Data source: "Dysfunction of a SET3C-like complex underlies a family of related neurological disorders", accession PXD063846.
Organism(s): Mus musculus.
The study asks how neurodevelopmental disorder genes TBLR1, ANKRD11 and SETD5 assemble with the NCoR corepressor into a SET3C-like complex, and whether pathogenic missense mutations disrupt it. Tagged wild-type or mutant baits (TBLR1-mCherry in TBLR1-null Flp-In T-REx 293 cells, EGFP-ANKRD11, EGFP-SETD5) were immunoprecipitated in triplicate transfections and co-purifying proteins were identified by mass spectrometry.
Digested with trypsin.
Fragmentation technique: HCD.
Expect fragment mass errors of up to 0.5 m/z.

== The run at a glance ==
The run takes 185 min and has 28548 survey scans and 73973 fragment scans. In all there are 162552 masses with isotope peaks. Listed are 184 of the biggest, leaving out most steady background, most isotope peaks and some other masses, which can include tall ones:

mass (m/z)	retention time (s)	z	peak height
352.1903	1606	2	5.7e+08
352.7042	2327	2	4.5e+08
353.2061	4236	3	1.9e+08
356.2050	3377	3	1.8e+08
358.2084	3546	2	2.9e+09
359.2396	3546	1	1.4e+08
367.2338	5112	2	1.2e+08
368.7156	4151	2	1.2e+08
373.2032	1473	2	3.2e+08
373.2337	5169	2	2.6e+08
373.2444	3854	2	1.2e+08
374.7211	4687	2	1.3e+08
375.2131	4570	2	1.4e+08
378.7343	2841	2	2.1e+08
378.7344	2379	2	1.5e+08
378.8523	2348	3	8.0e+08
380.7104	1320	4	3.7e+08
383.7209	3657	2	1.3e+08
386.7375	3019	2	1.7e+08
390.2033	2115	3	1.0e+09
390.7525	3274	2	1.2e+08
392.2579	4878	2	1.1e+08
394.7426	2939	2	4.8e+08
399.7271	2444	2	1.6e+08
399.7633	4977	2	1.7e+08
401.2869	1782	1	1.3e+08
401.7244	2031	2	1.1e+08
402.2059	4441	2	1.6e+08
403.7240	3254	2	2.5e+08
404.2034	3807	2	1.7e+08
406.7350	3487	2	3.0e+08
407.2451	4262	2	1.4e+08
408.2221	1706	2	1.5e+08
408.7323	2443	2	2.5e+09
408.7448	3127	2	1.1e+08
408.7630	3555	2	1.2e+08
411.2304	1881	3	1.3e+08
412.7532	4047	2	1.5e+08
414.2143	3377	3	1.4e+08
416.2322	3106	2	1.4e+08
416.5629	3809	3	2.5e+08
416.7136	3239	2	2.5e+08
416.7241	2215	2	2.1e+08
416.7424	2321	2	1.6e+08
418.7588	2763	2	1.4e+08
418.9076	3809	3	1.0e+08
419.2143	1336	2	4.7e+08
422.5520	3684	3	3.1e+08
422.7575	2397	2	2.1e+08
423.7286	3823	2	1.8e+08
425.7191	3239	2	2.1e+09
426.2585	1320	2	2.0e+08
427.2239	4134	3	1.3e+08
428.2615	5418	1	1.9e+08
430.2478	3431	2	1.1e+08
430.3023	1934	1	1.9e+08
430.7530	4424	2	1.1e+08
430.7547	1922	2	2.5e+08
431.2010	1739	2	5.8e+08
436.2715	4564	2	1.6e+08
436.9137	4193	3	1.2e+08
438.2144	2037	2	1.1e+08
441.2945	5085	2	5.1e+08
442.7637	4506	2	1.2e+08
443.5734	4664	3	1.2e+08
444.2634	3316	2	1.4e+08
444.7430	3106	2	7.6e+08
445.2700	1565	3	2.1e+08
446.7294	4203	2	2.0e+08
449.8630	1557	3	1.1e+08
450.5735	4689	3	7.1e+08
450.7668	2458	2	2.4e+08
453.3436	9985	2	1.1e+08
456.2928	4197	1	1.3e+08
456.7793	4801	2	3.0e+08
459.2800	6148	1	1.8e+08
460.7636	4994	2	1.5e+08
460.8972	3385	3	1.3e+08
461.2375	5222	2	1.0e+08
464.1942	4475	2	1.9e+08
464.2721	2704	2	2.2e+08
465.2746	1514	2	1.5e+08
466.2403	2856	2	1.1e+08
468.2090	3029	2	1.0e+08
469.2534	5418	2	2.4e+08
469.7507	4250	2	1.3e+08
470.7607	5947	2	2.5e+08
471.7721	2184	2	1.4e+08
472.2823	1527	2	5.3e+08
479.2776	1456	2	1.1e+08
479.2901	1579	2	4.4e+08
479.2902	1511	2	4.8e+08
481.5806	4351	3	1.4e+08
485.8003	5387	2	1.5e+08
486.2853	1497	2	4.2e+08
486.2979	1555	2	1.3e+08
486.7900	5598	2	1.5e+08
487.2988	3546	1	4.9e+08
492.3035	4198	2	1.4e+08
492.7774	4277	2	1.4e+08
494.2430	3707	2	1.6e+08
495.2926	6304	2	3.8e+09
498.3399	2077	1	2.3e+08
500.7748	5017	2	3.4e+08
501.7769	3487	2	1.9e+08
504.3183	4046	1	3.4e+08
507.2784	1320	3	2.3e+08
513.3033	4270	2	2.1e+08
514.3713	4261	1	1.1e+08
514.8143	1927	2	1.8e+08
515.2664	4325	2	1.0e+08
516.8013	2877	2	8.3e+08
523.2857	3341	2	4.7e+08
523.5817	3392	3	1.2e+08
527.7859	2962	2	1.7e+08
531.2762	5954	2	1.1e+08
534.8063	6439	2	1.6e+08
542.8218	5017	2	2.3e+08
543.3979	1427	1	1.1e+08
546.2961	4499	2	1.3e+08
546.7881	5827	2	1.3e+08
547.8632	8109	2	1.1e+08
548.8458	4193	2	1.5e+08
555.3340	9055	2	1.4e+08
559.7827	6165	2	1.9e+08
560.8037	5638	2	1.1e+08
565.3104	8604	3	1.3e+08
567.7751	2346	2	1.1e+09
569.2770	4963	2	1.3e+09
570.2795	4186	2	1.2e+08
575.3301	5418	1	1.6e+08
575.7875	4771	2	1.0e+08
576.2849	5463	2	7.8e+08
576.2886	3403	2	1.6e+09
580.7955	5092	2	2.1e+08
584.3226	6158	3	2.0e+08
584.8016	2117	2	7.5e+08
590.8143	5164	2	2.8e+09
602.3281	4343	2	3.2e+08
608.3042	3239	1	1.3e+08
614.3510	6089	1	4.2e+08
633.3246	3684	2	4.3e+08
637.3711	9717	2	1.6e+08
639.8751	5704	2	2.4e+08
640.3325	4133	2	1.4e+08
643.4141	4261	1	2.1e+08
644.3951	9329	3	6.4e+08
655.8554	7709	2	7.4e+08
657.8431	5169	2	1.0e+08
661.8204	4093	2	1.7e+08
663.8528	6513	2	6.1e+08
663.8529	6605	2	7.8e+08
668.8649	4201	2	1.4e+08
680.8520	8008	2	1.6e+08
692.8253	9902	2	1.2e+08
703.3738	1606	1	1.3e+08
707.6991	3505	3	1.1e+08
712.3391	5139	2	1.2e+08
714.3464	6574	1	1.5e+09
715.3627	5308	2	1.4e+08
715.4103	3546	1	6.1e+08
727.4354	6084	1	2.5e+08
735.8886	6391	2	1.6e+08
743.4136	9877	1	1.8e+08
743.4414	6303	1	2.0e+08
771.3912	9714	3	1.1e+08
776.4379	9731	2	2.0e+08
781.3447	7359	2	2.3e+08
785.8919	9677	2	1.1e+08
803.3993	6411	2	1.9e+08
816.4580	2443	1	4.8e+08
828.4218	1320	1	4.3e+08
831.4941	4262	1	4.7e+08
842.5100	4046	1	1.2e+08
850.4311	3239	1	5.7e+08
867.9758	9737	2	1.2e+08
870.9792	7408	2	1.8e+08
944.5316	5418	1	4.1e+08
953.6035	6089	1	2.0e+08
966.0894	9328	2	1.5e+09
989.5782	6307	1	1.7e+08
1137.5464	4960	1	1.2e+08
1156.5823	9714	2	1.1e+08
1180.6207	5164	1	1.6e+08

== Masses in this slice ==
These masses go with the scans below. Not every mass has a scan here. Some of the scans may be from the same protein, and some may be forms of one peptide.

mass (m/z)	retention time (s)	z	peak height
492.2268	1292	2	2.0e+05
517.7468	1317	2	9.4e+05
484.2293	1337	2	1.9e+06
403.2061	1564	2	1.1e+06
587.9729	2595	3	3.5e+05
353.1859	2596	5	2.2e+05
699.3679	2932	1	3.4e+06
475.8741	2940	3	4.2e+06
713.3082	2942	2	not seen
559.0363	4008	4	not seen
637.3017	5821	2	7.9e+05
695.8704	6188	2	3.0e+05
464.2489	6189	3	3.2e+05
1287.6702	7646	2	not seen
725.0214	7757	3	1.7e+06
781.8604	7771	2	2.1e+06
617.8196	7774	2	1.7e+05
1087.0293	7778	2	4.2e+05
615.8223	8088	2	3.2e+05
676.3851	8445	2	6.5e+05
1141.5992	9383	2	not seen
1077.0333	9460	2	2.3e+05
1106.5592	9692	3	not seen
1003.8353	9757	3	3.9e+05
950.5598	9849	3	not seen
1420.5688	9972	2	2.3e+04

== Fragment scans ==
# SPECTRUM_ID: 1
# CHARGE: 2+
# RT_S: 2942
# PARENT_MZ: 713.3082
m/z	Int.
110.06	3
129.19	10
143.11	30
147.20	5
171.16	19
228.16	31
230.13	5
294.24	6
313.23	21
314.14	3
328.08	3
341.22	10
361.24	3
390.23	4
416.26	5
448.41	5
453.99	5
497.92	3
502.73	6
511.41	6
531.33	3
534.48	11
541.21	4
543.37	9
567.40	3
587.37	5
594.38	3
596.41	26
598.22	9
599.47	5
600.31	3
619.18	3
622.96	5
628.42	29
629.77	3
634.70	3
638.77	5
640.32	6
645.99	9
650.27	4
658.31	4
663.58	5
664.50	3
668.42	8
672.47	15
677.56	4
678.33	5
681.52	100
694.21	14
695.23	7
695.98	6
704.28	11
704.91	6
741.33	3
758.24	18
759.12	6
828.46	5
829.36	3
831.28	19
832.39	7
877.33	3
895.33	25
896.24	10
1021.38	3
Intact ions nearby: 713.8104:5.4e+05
Assignments: [(228.16, "b3"), (143.11, "a2"), (628.42, "y10^2+"), (895.33, "y7"), (313.23, "a4"), (171.16, "b2"), (758.24, "y6"), (704.28, "parent-H2O^2+"), (341.22, "b4"), (129.19, "y1-H2O"), (896.24, "y7 M+1"), (598.22, "y5"), (543.37, "y8^2+"), (668.42, "b6"), (294.24, "y2"), (759.12, "y6 M+1"), (147.20, "y1"), (828.46, "b7"), (541.21, "y4"), (650.27, "b6-H2O"), (741.33, "y6-NH3"), (110.06, "imm(H)"), (877.33, "y7-H2O"), (531.33, "b5"), (829.36, "b7 M+1")]
Putative peptide: AVGIW(kyn)HC(cam)GSC(cam)M(ox)K
Estimated confidence: very likely
Protein: Large ribosomal subunit protein eL43 (Rpl37a, P61514)

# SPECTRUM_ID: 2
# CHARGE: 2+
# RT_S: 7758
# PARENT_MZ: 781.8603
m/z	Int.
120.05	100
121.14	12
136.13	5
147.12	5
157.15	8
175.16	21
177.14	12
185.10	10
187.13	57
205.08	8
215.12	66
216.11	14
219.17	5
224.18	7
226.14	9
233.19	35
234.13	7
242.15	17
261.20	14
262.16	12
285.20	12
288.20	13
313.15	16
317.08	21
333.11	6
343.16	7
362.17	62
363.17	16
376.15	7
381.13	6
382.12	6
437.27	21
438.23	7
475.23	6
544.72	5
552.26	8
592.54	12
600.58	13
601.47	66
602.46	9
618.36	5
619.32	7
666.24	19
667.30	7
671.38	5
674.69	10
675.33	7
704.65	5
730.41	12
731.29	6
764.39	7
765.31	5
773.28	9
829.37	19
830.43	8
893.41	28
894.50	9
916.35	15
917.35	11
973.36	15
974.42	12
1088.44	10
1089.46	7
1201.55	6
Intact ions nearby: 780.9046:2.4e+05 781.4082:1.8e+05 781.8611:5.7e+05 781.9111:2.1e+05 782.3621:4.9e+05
Assignments: [(120.05, "imm(F)"), (215.12, "b2"), (601.47, "y10^2+"), (362.17, "b3"), (187.13, "a2"), (175.16, "y1"), (437.27, "y3"), (666.24, "y5"), (829.37, "y6"), (363.17, "b3 M+1"), (916.35, "y7"), (973.36, "y8"), (974.42, "y8 M+1"), (917.35, "y7 M+1"), (1088.44, "y9"), (830.43, "y6 M+1"), (552.26, "y4"), (157.15, "y1-H2O"), (619.32, "a6"), (667.30, "y5 M+1"), (1089.46, "y9 M+1"), (438.23, "y3 M+1"), (475.23, "b4"), (1201.55, "y10"), (136.13, "imm(Y)"), (544.72, "y9^2+")]
Putative peptide: DVFLN(deam)GSYNDYVR
Estimated confidence: very likely
Protein: YTH domain-containing protein 1 (Ythdc1, E9Q5K9)

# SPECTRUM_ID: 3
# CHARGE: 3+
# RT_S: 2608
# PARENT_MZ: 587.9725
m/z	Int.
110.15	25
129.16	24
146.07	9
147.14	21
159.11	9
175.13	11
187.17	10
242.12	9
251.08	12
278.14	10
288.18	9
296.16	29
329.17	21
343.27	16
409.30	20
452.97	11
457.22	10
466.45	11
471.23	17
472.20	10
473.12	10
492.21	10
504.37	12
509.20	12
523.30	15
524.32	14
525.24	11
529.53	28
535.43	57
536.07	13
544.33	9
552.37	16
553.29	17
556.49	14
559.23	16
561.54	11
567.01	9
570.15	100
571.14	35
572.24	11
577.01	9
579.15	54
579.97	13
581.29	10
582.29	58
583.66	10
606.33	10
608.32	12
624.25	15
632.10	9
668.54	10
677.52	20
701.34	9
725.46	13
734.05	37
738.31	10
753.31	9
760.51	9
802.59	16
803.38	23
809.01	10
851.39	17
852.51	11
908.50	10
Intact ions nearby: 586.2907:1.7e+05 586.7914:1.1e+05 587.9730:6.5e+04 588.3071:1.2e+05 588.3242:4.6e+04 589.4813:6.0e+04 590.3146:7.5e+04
Assignments: [(570.15, "y9^2+"), (582.29, "parent-H2O^3+"), (535.43, "y13^3+"), (734.05, "y12^2+"), (296.16, "b3"), (110.15, "imm(H)"), (129.16, "y1-H2O"), (147.14, "y1"), (409.30, "b4"), (677.52, "y11^2+"), (471.23, "y4"), (851.39, "y7"), (343.27, "y3"), (802.59, "y13^2+"), (624.25, "b6"), (608.32, "y5"), (852.51, "y7 M+1"), (278.14, "b3-H2O"), (606.33, "b6-H2O"), (492.21, "b5-H2O"), (159.11, "b2")]
Putative peptide: SAHLTNPW(kyn)NEHKPVK
Estimated confidence: very likely
Protein: YTH domain-containing protein 1 (Ythdc1, E9Q5K9)

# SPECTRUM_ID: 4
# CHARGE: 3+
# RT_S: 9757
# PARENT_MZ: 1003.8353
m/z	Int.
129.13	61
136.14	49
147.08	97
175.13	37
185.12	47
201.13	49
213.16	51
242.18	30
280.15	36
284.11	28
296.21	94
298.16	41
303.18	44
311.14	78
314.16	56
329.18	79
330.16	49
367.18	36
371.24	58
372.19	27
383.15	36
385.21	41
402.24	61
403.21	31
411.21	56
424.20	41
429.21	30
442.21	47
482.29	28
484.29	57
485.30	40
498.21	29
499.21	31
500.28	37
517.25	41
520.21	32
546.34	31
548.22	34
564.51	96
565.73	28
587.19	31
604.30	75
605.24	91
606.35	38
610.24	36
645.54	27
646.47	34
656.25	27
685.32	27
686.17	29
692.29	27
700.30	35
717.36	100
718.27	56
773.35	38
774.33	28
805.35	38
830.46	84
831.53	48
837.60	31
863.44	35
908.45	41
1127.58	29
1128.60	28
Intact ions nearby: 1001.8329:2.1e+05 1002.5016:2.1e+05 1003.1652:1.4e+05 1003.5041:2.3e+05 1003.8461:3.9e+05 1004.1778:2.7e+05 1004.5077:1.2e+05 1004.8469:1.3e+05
Assignments: -
Putative peptide: unidentified

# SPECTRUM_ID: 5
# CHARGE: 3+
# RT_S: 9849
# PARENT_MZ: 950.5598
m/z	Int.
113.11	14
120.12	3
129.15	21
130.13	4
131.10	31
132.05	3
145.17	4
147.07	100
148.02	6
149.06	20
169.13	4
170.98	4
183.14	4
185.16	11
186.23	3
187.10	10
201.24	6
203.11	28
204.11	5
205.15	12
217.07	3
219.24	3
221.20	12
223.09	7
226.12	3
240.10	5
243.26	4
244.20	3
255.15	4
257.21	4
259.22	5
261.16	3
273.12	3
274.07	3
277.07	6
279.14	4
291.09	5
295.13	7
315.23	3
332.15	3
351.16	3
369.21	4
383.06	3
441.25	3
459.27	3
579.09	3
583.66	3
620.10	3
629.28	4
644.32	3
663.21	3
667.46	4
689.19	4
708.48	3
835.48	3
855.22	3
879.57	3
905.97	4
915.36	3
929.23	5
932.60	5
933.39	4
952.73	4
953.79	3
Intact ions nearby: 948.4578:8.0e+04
Assignments: -
Putative peptide: unassigned

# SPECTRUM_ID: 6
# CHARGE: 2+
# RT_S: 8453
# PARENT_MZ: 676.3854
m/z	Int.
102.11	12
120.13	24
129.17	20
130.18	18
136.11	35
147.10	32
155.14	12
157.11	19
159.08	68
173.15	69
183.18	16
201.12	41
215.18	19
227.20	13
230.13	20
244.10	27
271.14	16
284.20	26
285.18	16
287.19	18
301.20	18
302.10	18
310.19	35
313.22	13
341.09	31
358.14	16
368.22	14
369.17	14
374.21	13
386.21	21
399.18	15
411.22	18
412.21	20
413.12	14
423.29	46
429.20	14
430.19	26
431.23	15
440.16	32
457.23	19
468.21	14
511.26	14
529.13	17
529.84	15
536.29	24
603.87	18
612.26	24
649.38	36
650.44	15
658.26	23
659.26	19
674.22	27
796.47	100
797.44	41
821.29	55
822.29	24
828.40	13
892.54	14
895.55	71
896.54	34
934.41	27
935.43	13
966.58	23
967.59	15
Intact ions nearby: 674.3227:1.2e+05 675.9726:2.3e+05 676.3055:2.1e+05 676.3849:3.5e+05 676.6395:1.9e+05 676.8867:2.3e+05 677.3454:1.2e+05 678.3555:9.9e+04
Assignments: [(796.47, "y6"), (895.55, "y7"), (423.29, "y3"), (797.44, "y6 M+1"), (649.38, "y5"), (136.11, "imm(Y)"), (310.19, "y2"), (896.54, "y7 M+1"), (147.10, "y1"), (440.16, "b5-NH3"), (536.29, "y4"), (120.13, "imm(F)"), (966.58, "y8"), (386.21, "b4"), (129.17, "a2 or y1-H2O"), (157.11, "b2"), (457.23, "b5"), (358.14, "a4"), (271.14, "b3"), (967.59, "y8 M+1"), (650.44, "y5 M+1"), (429.20, "a5"), (368.22, "b4-H2O")]
Putative peptide: VGNDAVFLILYK
Estimated confidence: near certain
Protein: Eukaryotic translation initiation factor 3 subunit L (Eif3l, Q8QZY1)

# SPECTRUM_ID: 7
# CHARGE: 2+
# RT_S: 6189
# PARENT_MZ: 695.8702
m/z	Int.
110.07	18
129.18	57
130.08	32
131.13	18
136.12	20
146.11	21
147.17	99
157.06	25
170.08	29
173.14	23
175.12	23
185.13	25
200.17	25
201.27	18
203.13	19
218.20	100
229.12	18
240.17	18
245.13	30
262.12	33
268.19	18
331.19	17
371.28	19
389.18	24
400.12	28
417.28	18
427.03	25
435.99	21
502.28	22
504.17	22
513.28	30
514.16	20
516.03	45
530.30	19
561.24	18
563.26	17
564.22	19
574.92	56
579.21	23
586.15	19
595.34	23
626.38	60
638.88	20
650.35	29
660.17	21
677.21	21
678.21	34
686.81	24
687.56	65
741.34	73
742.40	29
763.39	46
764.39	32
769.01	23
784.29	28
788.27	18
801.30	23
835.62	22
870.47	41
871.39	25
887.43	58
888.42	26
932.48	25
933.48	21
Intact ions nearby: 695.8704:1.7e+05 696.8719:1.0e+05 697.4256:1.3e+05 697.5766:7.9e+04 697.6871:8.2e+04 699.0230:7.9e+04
Assignments: [(218.20, "y2"), (147.17, "y1"), (741.34, "b6"), (626.38, "b5"), (129.18, "a1 or y1-H2O"), (870.47, "b7"), (513.28, "b4"), (742.40, "b6 M+1"), (650.35, "y5"), (400.12, "b3"), (200.17, "y2-H2O"), (871.39, "b7 M+1"), (686.81, "parent-H2O^2+"), (268.19, "b2-NH3"), (331.19, "y3")]
Putative peptide: RQDLIDEW(kyn)IAK
Estimated confidence: very likely
Protein: Histone acetyltransferase KAT7 (Kat7, Q5SVQ0)

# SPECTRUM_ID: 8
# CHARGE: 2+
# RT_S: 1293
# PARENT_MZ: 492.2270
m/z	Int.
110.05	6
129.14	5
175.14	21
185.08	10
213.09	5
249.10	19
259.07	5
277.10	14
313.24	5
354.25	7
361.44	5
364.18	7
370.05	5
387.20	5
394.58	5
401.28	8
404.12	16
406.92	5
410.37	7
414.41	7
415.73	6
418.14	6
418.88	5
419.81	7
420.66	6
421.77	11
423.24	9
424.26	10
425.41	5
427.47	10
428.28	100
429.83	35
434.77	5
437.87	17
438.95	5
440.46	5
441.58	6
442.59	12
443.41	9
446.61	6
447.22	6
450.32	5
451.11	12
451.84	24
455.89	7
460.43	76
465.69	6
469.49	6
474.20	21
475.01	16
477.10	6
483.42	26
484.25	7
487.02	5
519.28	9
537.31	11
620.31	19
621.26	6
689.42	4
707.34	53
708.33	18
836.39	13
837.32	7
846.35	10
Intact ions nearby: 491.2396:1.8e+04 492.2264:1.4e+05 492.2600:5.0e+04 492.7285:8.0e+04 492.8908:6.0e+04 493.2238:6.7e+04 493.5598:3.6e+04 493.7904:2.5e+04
Assignments: [(707.34, "y6"), (483.42, "parent-H2O^2+"), (175.14, "y1"), (620.31, "y5"), (249.10, "a2"), (708.33, "y6 M+1"), (404.12, "y3"), (277.10, "b2"), (836.39, "y7"), (519.28, "y4"), (364.18, "b3"), (837.32, "y7 M+1"), (354.25, "y6^2+"), (621.26, "y5 M+1"), (447.22, "b4-H2O"), (259.07, "b2-H2O"), (387.20, "y3-NH3"), (689.42, "y6-H2O")]
Putative peptide: M(ox)ESTDTKR
Estimated confidence: near certain
Protein: YTH domain-containing protein 1 (Ythdc1, E9Q5K9)

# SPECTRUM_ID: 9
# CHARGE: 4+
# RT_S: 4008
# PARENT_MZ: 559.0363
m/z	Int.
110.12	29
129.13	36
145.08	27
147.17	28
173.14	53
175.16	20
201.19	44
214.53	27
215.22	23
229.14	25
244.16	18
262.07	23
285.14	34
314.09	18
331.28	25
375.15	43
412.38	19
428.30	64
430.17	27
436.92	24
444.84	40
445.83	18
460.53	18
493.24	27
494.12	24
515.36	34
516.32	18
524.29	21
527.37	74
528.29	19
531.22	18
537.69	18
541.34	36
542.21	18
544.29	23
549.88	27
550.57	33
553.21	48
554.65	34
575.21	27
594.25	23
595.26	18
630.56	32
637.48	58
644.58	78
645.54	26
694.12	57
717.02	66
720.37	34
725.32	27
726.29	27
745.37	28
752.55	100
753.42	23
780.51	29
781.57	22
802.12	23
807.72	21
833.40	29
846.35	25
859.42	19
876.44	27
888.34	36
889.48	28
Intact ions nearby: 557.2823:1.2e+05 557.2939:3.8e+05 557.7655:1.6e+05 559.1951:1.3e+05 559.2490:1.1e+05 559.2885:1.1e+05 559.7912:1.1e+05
Assignments: [(644.58, "b12^2+"), (428.30, "y4"), (694.12, "b13^2+"), (173.14, "a2"), (201.19, "b2"), (129.13, "y1-H2O"), (515.36, "y5"), (554.65, "parent-H2O^4+"), (630.56, "y6"), (110.12, "imm(H)"), (745.37, "y7"), (147.17, "y1"), (331.28, "y3"), (846.35, "y8"), (802.12, "b15^2+"), (859.42, "b16^2+")]
Putative peptide: SLVHEVGKPPQDVTDDSPPSK via the M+1 peak
Estimated confidence: near certain

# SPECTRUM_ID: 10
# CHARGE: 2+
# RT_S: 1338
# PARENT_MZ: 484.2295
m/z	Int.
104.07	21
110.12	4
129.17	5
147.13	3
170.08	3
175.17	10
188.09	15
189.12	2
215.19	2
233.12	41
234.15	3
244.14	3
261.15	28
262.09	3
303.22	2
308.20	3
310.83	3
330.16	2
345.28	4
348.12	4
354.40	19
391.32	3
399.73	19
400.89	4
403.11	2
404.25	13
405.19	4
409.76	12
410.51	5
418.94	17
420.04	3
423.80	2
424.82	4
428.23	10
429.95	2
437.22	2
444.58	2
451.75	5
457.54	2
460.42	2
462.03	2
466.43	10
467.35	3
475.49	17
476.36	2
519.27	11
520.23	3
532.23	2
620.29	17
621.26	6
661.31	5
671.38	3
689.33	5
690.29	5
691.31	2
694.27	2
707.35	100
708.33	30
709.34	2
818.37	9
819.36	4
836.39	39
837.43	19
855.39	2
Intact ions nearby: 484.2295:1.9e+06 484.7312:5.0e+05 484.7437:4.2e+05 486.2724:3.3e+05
Against scan 8, this peptide measures about 16.00 Da lighter. Shared peaks include scan 8's y1, y3, y4, y5, y6, y6^2+ and y7. Shifted by that mass: that scan's b2 to 261.15, b3 to 348.12.
Assignments: [(707.35, "y6"), (233.12, "a2"), (836.39, "y7"), (708.33, "y6 M+1"), (261.15, "b2"), (354.40, "y6^2+"), (837.43, "y7 M+1"), (620.29, "y5"), (418.94, "y7^2+"), (475.49, "parent-H2O^2+"), (404.25, "y3"), (409.76, "y7-H2O^2+"), (519.27, "y4"), (175.17, "y1"), (818.37, "y7-H2O"), (621.26, "y5 M+1"), (690.29, "y6-NH3"), (689.33, "y6-H2O"), (348.12, "b3"), (405.19, "y3 M+1"), (520.23, "y4 M+1"), (303.22, "y2"), (691.31, "y6-NH3 M+1"), (330.16, "b3-H2O")]
Putative peptide: MESTDTKR
Estimated confidence: near certain
Protein: YTH domain-containing protein 1 (Ythdc1, E9Q5K9)

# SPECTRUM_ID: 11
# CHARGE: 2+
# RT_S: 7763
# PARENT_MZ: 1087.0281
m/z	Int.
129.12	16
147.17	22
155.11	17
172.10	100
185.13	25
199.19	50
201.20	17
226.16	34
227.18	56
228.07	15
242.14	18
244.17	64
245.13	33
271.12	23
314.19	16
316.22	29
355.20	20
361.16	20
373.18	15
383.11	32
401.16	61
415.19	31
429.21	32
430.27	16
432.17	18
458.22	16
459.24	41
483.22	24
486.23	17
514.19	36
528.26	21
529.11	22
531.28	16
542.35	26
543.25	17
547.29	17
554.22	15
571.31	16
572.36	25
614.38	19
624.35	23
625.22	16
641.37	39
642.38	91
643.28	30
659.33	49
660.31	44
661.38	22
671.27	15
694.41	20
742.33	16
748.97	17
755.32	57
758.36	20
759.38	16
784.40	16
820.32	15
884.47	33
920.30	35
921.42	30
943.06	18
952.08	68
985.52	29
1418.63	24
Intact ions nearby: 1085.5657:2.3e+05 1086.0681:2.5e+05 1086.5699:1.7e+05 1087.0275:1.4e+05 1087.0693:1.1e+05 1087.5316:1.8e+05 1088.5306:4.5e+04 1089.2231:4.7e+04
Assignments: [(172.10, "b2"), (952.08, "y16^2+"), (884.47, "y7"), (985.52, "y8"), (542.35, "b6"), (271.12, "b3"), (147.17, "y1"), (361.16, "y3"), (694.41, "y6"), (242.14, "y2-H2O"), (432.17, "y4"), (547.29, "y5"), (155.11, "b2-NH3"), (784.40, "b8"), (129.12, "y1-H2O"), (671.27, "b7")]
Putative peptide: GNVPSSELQIYTW(kyn)M(ox)DATLK
Estimated confidence: very likely
Protein: Histone deacetylase complex subunit SAP18 (Sap18, O55128)

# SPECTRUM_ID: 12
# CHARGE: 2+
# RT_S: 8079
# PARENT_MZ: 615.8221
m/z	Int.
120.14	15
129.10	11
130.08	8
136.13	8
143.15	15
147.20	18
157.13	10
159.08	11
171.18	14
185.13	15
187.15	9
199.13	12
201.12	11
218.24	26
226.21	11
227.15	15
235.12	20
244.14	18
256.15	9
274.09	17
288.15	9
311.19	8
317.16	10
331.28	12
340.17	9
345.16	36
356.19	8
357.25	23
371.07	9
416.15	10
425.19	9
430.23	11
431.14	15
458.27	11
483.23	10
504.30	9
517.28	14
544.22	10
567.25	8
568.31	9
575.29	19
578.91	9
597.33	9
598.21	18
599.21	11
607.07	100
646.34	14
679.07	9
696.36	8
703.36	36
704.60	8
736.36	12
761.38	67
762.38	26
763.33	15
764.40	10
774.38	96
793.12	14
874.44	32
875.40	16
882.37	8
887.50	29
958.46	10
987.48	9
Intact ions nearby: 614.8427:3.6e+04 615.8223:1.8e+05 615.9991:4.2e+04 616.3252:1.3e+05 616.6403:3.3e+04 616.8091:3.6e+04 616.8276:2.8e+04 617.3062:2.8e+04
Against scan 7, this peptide measures about 160.10 Da lighter. The peaks in common include that scan's y1, y2 and y3.
Assignments: [(607.07, "parent-H2O^2+"), (761.38, "y6"), (874.44, "y7"), (218.24, "y2"), (762.38, "y6 M+1"), (357.25, "b3"), (147.20, "y1"), (244.14, "b2"), (875.40, "y7 M+1"), (227.15, "b2-NH3"), (646.34, "y5"), (517.28, "y4"), (331.28, "y3"), (129.10, "y1-H2O"), (201.12, "y2-NH3"), (159.08, "imm(W)"), (340.17, "b3-NH3"), (987.48, "y8"), (568.31, "b5-NH3"), (696.36, "b6-H2O"), (882.37, "b7-H2O"), (567.25, "b5-H2O")]
Putative peptide: QDLIDEWIAK
Estimated confidence: near certain
Protein: Histone acetyltransferase KAT7 (Kat7, Q5SVQ0)

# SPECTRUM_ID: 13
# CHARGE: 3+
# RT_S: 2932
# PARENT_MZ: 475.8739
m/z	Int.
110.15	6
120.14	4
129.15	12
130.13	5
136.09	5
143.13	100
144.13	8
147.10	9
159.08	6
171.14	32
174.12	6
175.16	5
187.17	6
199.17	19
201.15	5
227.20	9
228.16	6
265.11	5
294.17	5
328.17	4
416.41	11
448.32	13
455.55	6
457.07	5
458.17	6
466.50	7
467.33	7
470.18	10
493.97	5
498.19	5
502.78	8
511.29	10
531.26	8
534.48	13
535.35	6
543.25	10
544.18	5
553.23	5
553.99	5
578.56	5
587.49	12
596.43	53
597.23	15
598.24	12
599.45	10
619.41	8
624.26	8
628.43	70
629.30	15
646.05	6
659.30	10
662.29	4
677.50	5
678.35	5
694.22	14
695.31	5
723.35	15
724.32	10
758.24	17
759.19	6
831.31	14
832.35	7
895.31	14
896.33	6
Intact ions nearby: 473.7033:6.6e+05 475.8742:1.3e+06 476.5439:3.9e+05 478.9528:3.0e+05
The same neutral mass as scan 1, in a different charge state and at about the same time. Shared peaks include scan 1's b2, b5, y1, y2, y6, y7, y8^2+ and y10^2+.
Assignments: [(143.13, "a2"), (628.43, "y10^2+"), (171.14, "b2"), (758.24, "y6"), (895.31, "y7"), (448.32, "y7^2+"), (129.15, "y1-H2O"), (543.25, "y8^2+"), (470.18, "parent-H2O^3+"), (147.10, "y1"), (531.26, "b5"), (619.41, "y10-H2O^2+"), (759.19, "y6 M+1"), (110.15, "imm(H)"), (896.33, "y7 M+1"), (294.17, "y2")]
Putative peptide: AVGIW(kyn)HC(cam)GSC(cam)M(ox)K
Estimated confidence: very likely
Protein: Large ribosomal subunit protein eL43 (Rpl37a, P61514)

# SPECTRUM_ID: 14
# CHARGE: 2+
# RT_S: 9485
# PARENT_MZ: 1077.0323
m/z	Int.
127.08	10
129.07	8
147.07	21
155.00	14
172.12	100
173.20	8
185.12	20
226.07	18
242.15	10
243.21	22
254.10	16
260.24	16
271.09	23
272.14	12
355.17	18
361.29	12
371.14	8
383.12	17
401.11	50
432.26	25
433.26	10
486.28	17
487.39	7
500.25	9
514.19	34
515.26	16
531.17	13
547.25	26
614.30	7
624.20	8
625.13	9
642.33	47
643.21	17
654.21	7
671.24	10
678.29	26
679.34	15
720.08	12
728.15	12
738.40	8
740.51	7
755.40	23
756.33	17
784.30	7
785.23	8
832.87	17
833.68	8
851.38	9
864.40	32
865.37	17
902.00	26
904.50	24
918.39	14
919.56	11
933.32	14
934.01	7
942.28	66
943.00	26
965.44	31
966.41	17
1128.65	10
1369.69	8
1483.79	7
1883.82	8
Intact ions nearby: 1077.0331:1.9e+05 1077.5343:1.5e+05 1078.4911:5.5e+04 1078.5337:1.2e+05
Compared with scan 11, this peptide measures about 19.99 Da lighter. Recurring here: that scan's b2, b3, b7, b8, y1, y3, y4 and y5. Moved by the same mass, divided by the ion's charge: scan 11's y7 to 864.40, y8 to 965.44, y16^2+ to 942.28.
Assignments: [(172.12, "b2"), (942.28, "y16^2+"), (514.19, "a6"), (864.40, "y7"), (965.44, "y8"), (547.25, "y5"), (678.29, "y6"), (432.26, "y4"), (271.09, "b3"), (243.21, "a3 or y2-NH3"), (147.07, "y1"), (865.37, "y7 M+1"), (966.41, "y8 M+1"), (254.10, "b3-NH3"), (260.24, "y2"), (155.00, "b2-NH3"), (361.29, "y3"), (671.24, "b7"), (242.15, "y2-H2O"), (433.26, "y4 M+1"), (1128.65, "y9"), (1369.69, "y11"), (129.07, "y1-H2O"), (784.30, "b8"), (654.21, "b7-NH3")]
Putative peptide: GNVPSSELQIYTWMDATLK
Estimated confidence: near certain
Protein: Histone deacetylase complex subunit SAP18 (Sap18, O55128)

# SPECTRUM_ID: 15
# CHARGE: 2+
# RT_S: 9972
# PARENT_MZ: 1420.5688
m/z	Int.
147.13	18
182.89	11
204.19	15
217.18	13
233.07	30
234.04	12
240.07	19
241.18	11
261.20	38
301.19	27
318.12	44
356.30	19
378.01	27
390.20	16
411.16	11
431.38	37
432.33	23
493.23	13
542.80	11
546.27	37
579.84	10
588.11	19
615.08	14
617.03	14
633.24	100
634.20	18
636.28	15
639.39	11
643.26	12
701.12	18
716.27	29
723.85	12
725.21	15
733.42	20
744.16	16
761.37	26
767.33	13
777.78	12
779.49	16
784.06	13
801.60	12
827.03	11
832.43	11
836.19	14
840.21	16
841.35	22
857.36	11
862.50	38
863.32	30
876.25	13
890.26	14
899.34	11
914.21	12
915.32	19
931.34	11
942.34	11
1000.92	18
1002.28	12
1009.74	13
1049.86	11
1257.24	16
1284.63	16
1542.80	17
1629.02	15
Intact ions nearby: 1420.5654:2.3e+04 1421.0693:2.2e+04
Assignments: -
Putative peptide: not identified

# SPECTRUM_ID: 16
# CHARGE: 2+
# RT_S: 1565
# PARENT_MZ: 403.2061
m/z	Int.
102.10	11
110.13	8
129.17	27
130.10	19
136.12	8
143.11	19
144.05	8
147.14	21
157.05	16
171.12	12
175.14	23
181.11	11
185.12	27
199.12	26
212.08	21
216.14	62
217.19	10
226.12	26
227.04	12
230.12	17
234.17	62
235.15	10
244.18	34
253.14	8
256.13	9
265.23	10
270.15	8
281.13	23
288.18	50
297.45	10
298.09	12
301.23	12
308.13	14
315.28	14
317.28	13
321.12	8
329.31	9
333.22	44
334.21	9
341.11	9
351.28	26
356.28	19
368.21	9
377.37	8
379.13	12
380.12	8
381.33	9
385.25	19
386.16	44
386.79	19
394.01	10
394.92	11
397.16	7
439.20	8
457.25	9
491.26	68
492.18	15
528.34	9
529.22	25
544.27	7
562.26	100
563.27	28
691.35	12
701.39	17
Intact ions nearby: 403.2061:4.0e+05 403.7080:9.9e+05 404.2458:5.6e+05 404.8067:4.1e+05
Assignments: [(562.26, "y6"), (491.26, "y5"), (216.14, "a2"), (234.17, "y2"), (333.22, "y3"), (244.18, "b2"), (563.27, "y6 M+1"), (226.12, "b2-H2O"), (147.14, "y1"), (492.18, "y5 M+1"), (315.28, "b3 or y3-H2O"), (298.09, "b3-NH3"), (691.35, "y7")]
Putative peptide: NEASAVSK
Estimated confidence: near certain

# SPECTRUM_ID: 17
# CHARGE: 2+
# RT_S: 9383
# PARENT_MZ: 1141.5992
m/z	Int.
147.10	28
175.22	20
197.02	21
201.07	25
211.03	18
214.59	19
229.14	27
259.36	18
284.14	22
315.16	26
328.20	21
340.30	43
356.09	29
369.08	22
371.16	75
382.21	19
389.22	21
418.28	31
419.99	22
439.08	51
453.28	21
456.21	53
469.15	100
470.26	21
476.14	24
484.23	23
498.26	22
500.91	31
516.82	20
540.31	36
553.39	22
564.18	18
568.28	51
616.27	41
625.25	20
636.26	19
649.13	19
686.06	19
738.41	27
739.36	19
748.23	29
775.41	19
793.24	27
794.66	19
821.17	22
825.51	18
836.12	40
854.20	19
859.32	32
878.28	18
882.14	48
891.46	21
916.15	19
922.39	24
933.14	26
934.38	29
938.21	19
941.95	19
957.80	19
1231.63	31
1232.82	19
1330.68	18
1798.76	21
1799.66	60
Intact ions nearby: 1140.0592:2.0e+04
Assignments: -
Putative peptide: not identified

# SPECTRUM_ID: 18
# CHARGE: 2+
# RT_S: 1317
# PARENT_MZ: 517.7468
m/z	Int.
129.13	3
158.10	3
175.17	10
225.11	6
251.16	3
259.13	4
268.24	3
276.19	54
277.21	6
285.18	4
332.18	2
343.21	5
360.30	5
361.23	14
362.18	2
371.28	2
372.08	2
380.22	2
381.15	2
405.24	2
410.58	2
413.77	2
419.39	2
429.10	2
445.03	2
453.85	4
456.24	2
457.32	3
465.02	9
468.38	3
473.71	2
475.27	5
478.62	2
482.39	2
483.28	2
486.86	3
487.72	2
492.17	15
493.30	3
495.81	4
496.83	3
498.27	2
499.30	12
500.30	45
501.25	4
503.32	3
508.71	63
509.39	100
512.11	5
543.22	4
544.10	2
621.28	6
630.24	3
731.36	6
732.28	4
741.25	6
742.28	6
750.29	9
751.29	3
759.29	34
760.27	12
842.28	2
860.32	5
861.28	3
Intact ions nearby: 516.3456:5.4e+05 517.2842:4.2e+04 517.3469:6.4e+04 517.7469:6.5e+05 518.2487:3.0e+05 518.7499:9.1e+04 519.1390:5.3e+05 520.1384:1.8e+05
Assignments: [(508.71, "parent-H2O^2+"), (276.19, "y2"), (759.29, "b6"), (492.17, "y4"), (760.27, "b6 M+1"), (175.17, "y1"), (750.29, "y6"), (742.28, "b6-NH3"), (741.25, "b6-H2O"), (621.28, "y5"), (860.32, "b7"), (475.27, "y4-NH3"), (259.13, "y2-NH3"), (543.22, "b4"), (285.18, "b2"), (751.29, "y6 M+1"), (158.10, "y1-NH3"), (268.24, "b2-NH3"), (630.24, "b5"), (493.30, "y4 M+1"), (861.28, "b7 M+1"), (405.24, "y3"), (544.10, "b4 M+1"), (842.28, "b7-H2O")]
Putative peptide: QREESETR
Estimated confidence: near certain

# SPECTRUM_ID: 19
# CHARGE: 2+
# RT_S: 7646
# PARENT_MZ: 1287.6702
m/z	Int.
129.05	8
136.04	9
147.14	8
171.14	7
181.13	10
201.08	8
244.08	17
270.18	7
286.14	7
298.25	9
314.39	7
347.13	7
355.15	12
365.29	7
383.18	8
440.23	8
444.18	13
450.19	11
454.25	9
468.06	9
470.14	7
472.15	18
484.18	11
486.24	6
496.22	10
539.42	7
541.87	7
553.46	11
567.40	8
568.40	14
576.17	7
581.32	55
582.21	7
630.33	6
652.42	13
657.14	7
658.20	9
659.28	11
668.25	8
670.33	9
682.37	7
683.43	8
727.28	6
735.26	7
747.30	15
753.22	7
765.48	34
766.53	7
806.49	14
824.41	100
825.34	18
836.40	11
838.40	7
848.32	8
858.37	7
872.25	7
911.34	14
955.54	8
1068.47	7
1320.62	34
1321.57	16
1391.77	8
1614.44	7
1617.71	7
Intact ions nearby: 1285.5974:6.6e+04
Assignments: [(824.41, "y8"), (1320.62, "y14"), (472.15, "b5-H2O"), (825.34, "y8 M+1"), (244.08, "y2"), (1321.57, "y14 M+1"), (806.49, "y8-H2O"), (911.34, "y9"), (355.15, "y3-H2O"), (670.33, "b7-H2O"), (147.14, "y1"), (1391.77, "y15"), (129.05, "y1-H2O"), (1617.71, "y17"), (270.18, "b3-H2O"), (858.37, "a9"), (486.24, "y4"), (727.28, "y7"), (630.33, "y6")]
Putative peptide: ADTTTPTPTAILAPGSPASPPGSLEPK
Estimated confidence: very likely

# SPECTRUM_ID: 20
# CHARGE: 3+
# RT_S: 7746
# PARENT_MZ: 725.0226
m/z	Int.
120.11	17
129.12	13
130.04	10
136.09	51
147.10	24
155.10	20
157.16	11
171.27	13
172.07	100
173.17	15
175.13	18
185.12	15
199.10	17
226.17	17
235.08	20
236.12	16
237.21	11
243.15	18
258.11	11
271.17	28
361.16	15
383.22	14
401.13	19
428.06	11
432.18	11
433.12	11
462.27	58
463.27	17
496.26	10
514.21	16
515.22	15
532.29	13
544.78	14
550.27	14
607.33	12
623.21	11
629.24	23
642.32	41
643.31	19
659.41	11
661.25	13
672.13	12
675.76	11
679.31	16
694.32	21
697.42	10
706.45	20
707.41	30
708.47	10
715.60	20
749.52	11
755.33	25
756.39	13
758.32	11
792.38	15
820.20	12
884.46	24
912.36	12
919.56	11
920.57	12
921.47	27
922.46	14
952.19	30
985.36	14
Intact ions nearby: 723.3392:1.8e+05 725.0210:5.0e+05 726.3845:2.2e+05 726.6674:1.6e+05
The same neutral mass as scan 11, at another charge and at about the same time. The peaks in common include that scan's b3, y1, y3, y4, y6, y7, y8 and y16^2+.
Assignments: [(172.07, "b2"), (136.09, "imm(Y)"), (952.19, "y16^2+"), (271.17, "b3"), (147.10, "y1"), (884.46, "y7"), (694.32, "y6"), (243.15, "a3 or y2-NH3"), (514.21, "a6"), (361.16, "y3"), (985.36, "y8"), (129.12, "y1-H2O"), (912.36, "b9"), (432.18, "y4")]
Putative peptide: GNVPSSELQIYTW(kyn)M(ox)DATLK
Estimated confidence: very likely
Protein: Histone deacetylase complex subunit SAP18 (Sap18, O55128)

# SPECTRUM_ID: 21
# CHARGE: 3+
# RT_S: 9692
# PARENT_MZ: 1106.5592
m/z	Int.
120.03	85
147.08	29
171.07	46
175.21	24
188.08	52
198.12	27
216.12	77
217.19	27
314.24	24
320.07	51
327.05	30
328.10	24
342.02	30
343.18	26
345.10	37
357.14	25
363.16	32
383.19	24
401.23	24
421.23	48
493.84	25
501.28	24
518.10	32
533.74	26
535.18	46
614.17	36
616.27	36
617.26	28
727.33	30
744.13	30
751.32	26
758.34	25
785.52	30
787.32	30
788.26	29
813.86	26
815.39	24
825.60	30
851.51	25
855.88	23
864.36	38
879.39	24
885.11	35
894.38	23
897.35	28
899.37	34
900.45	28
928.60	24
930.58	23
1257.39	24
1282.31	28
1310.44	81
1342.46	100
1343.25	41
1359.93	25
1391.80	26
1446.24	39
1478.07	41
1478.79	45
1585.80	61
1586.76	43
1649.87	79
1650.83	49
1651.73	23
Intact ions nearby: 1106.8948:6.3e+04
Assignments: [(1342.46, "y24^2+"), (120.03, "imm(F)"), (1649.87, "y14"), (216.12, "b2"), (188.08, "a2"), (1650.83, "y14 M+1"), (535.18, "b5"), (1478.07, "y27^2+"), (345.10, "b3-H2O"), (616.27, "b6-H2O"), (899.37, "b9-H2O"), (363.16, "b3"), (787.32, "b8-NH3"), (825.60, "y14^2+ or b16-H2O^2+"), (198.12, "b2-H2O"), (1391.80, "y25^2+"), (1257.39, "y22^2+"), (175.21, "y1"), (879.39, "y7"), (928.60, "y25^3+"), (383.19, "y3-H2O"), (401.23, "y3"), (894.38, "y15^2+")]
Putative peptide: NTFGDVGLLTGDVQLHPEASC(cam)LIM(ox)TTEILR via the M+1 peak
Estimated confidence: very likely

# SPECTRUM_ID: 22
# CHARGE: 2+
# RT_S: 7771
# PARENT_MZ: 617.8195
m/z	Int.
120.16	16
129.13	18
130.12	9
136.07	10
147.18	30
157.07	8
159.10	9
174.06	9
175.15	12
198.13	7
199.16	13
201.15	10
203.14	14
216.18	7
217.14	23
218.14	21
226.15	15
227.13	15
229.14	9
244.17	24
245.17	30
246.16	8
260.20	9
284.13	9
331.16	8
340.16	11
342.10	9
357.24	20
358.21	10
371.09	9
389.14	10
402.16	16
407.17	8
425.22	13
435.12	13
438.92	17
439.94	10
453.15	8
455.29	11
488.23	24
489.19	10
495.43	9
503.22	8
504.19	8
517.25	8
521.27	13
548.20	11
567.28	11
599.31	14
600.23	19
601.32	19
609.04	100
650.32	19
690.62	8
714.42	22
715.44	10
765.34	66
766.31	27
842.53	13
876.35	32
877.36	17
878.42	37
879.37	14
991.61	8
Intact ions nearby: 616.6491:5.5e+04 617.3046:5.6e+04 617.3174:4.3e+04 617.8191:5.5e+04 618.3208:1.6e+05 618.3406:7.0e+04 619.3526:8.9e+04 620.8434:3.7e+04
Compared with scan 12, the neutral mass is about 3.99 Da heavier. Recurring here: scan 12's b2, b3, y1 and y3. Moved by the same mass: scan 12's y4 to 521.27, y5 to 650.32, y6 to 765.34, y7 to 878.42, y8 to 991.61.
Assignments: [(609.04, "parent-H2O^2+"), (765.34, "y6"), (878.42, "y7"), (147.18, "y1"), (766.31, "y6 M+1"), (244.17, "b2"), (714.42, "b6"), (357.24, "b3"), (650.32, "y5"), (129.13, "y1-H2O"), (227.13, "b2-NH3"), (226.15, "b2-H2O"), (879.37, "y7 M+1"), (521.27, "y4"), (340.16, "b3-NH3"), (567.28, "b5-H2O"), (715.44, "b6 M+1"), (201.15, "y2-NH3"), (331.16, "y3"), (453.15, "b4-NH3"), (991.61, "y8"), (504.19, "y4-NH3"), (503.22, "y4-H2O"), (216.18, "a2")]
Putative peptide: QDLIDEW(kyn)IAK
Estimated confidence: very likely
Protein: Histone acetyltransferase KAT7 (Kat7, Q5SVQ0)

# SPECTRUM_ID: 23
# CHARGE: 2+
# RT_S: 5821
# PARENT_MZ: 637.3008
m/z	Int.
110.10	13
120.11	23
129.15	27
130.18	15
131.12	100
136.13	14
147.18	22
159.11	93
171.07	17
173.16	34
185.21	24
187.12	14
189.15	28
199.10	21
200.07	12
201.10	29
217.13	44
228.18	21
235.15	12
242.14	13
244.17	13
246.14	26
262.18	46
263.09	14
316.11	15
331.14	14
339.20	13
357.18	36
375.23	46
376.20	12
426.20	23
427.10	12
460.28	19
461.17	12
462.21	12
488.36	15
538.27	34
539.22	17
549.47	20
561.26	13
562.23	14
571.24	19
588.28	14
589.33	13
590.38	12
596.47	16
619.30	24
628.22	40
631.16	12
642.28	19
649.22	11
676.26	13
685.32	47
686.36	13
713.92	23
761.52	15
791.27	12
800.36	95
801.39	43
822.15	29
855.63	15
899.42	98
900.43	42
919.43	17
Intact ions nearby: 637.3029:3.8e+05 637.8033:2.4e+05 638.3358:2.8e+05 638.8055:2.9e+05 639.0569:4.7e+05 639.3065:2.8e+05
Assignments: [(131.12, "a2"), (899.42, "y7 or b8"), (800.36, "y6"), (159.11, "b2"), (685.32, "y5"), (262.18, "y2"), (375.23, "y3"), (801.39, "y6 M+1"), (628.22, "parent-H2O^2+"), (357.18, "b4-H2O"), (538.27, "y4"), (129.15, "y1-H2O"), (246.14, "b3"), (120.11, "imm(F)"), (147.18, "y1"), (228.18, "b3-H2O"), (571.24, "b6-H2O"), (136.13, "imm(Y)"), (686.36, "y5 M+1"), (244.17, "y2-H2O"), (376.20, "y3 M+1")]
Putative peptide: SASEVDFYIDK
Estimated confidence: near certain
Protein: Eukaryotic translation initiation factor 3 subunit L (Eif3l, Q8QZY1)

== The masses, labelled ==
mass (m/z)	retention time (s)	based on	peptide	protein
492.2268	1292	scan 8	M(ox)ESTDTKR	Ythdc1
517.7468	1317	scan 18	QREESETR	-
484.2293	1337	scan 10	MESTDTKR	Ythdc1
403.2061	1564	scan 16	NEASAVSK	-
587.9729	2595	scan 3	SAHLTNPW(kyn)NEHKPVK	Ythdc1
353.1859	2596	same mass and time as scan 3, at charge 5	SAHLTNPW(kyn)NEHKPVK	Ythdc1
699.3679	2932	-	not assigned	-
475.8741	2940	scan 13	AVGIW(kyn)HC(cam)GSC(cam)M(ox)K	Rpl37a
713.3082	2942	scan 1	AVGIW(kyn)HC(cam)GSC(cam)M(ox)K	Rpl37a
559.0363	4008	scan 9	SLVHEVGKPPQDVTDDSPPSK via the M+1 peak	-
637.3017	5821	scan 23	SASEVDFYIDK	Eif3l
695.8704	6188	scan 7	RQDLIDEW(kyn)IAK	Kat7
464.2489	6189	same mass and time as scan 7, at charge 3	RQDLIDEW(kyn)IAK	Kat7
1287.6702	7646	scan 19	ADTTTPTPTAILAPGSPASPPGSLEPK	-
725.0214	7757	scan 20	GNVPSSELQIYTW(kyn)M(ox)DATLK	Sap18
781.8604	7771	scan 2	DVFLN(deam)GSYNDYVR	Ythdc1
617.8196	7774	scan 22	QDLIDEW(kyn)IAK	Kat7
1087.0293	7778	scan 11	GNVPSSELQIYTW(kyn)M(ox)DATLK	Sap18
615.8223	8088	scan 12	QDLIDEWIAK	Kat7
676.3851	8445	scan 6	VGNDAVFLILYK	Eif3l
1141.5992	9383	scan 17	not assigned	-
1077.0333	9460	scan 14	GNVPSSELQIYTWMDATLK	Sap18
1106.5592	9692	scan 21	NTFGDVGLLTGDVQLHPEASC(cam)LIM(ox)TTEILR via the M+1 peak	-
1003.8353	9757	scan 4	not assigned	-
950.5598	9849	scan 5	not assigned	-
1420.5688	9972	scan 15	not assigned	-

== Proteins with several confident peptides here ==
- Scans 2, 3, 8 and 10: 3 peptides of YTH domain-containing protein 1 (Ythdc1, E9Q5K9). These scans cover residues 52-59, 459-473 and 591-603 of its 736 residues.
- Scans 6 and 23: 2 peptides of Eukaryotic translation initiation factor 3 subunit L (Eif3l, Q8QZY1). These scans cover residues 122-133 and 515-525 of its 564 residues.
- Scans 7, 12 and 22: 2 peptides of Histone acetyltransferase KAT7 (Kat7, Q5SVQ0). These scans cover residues 579-589 of its 613 residues.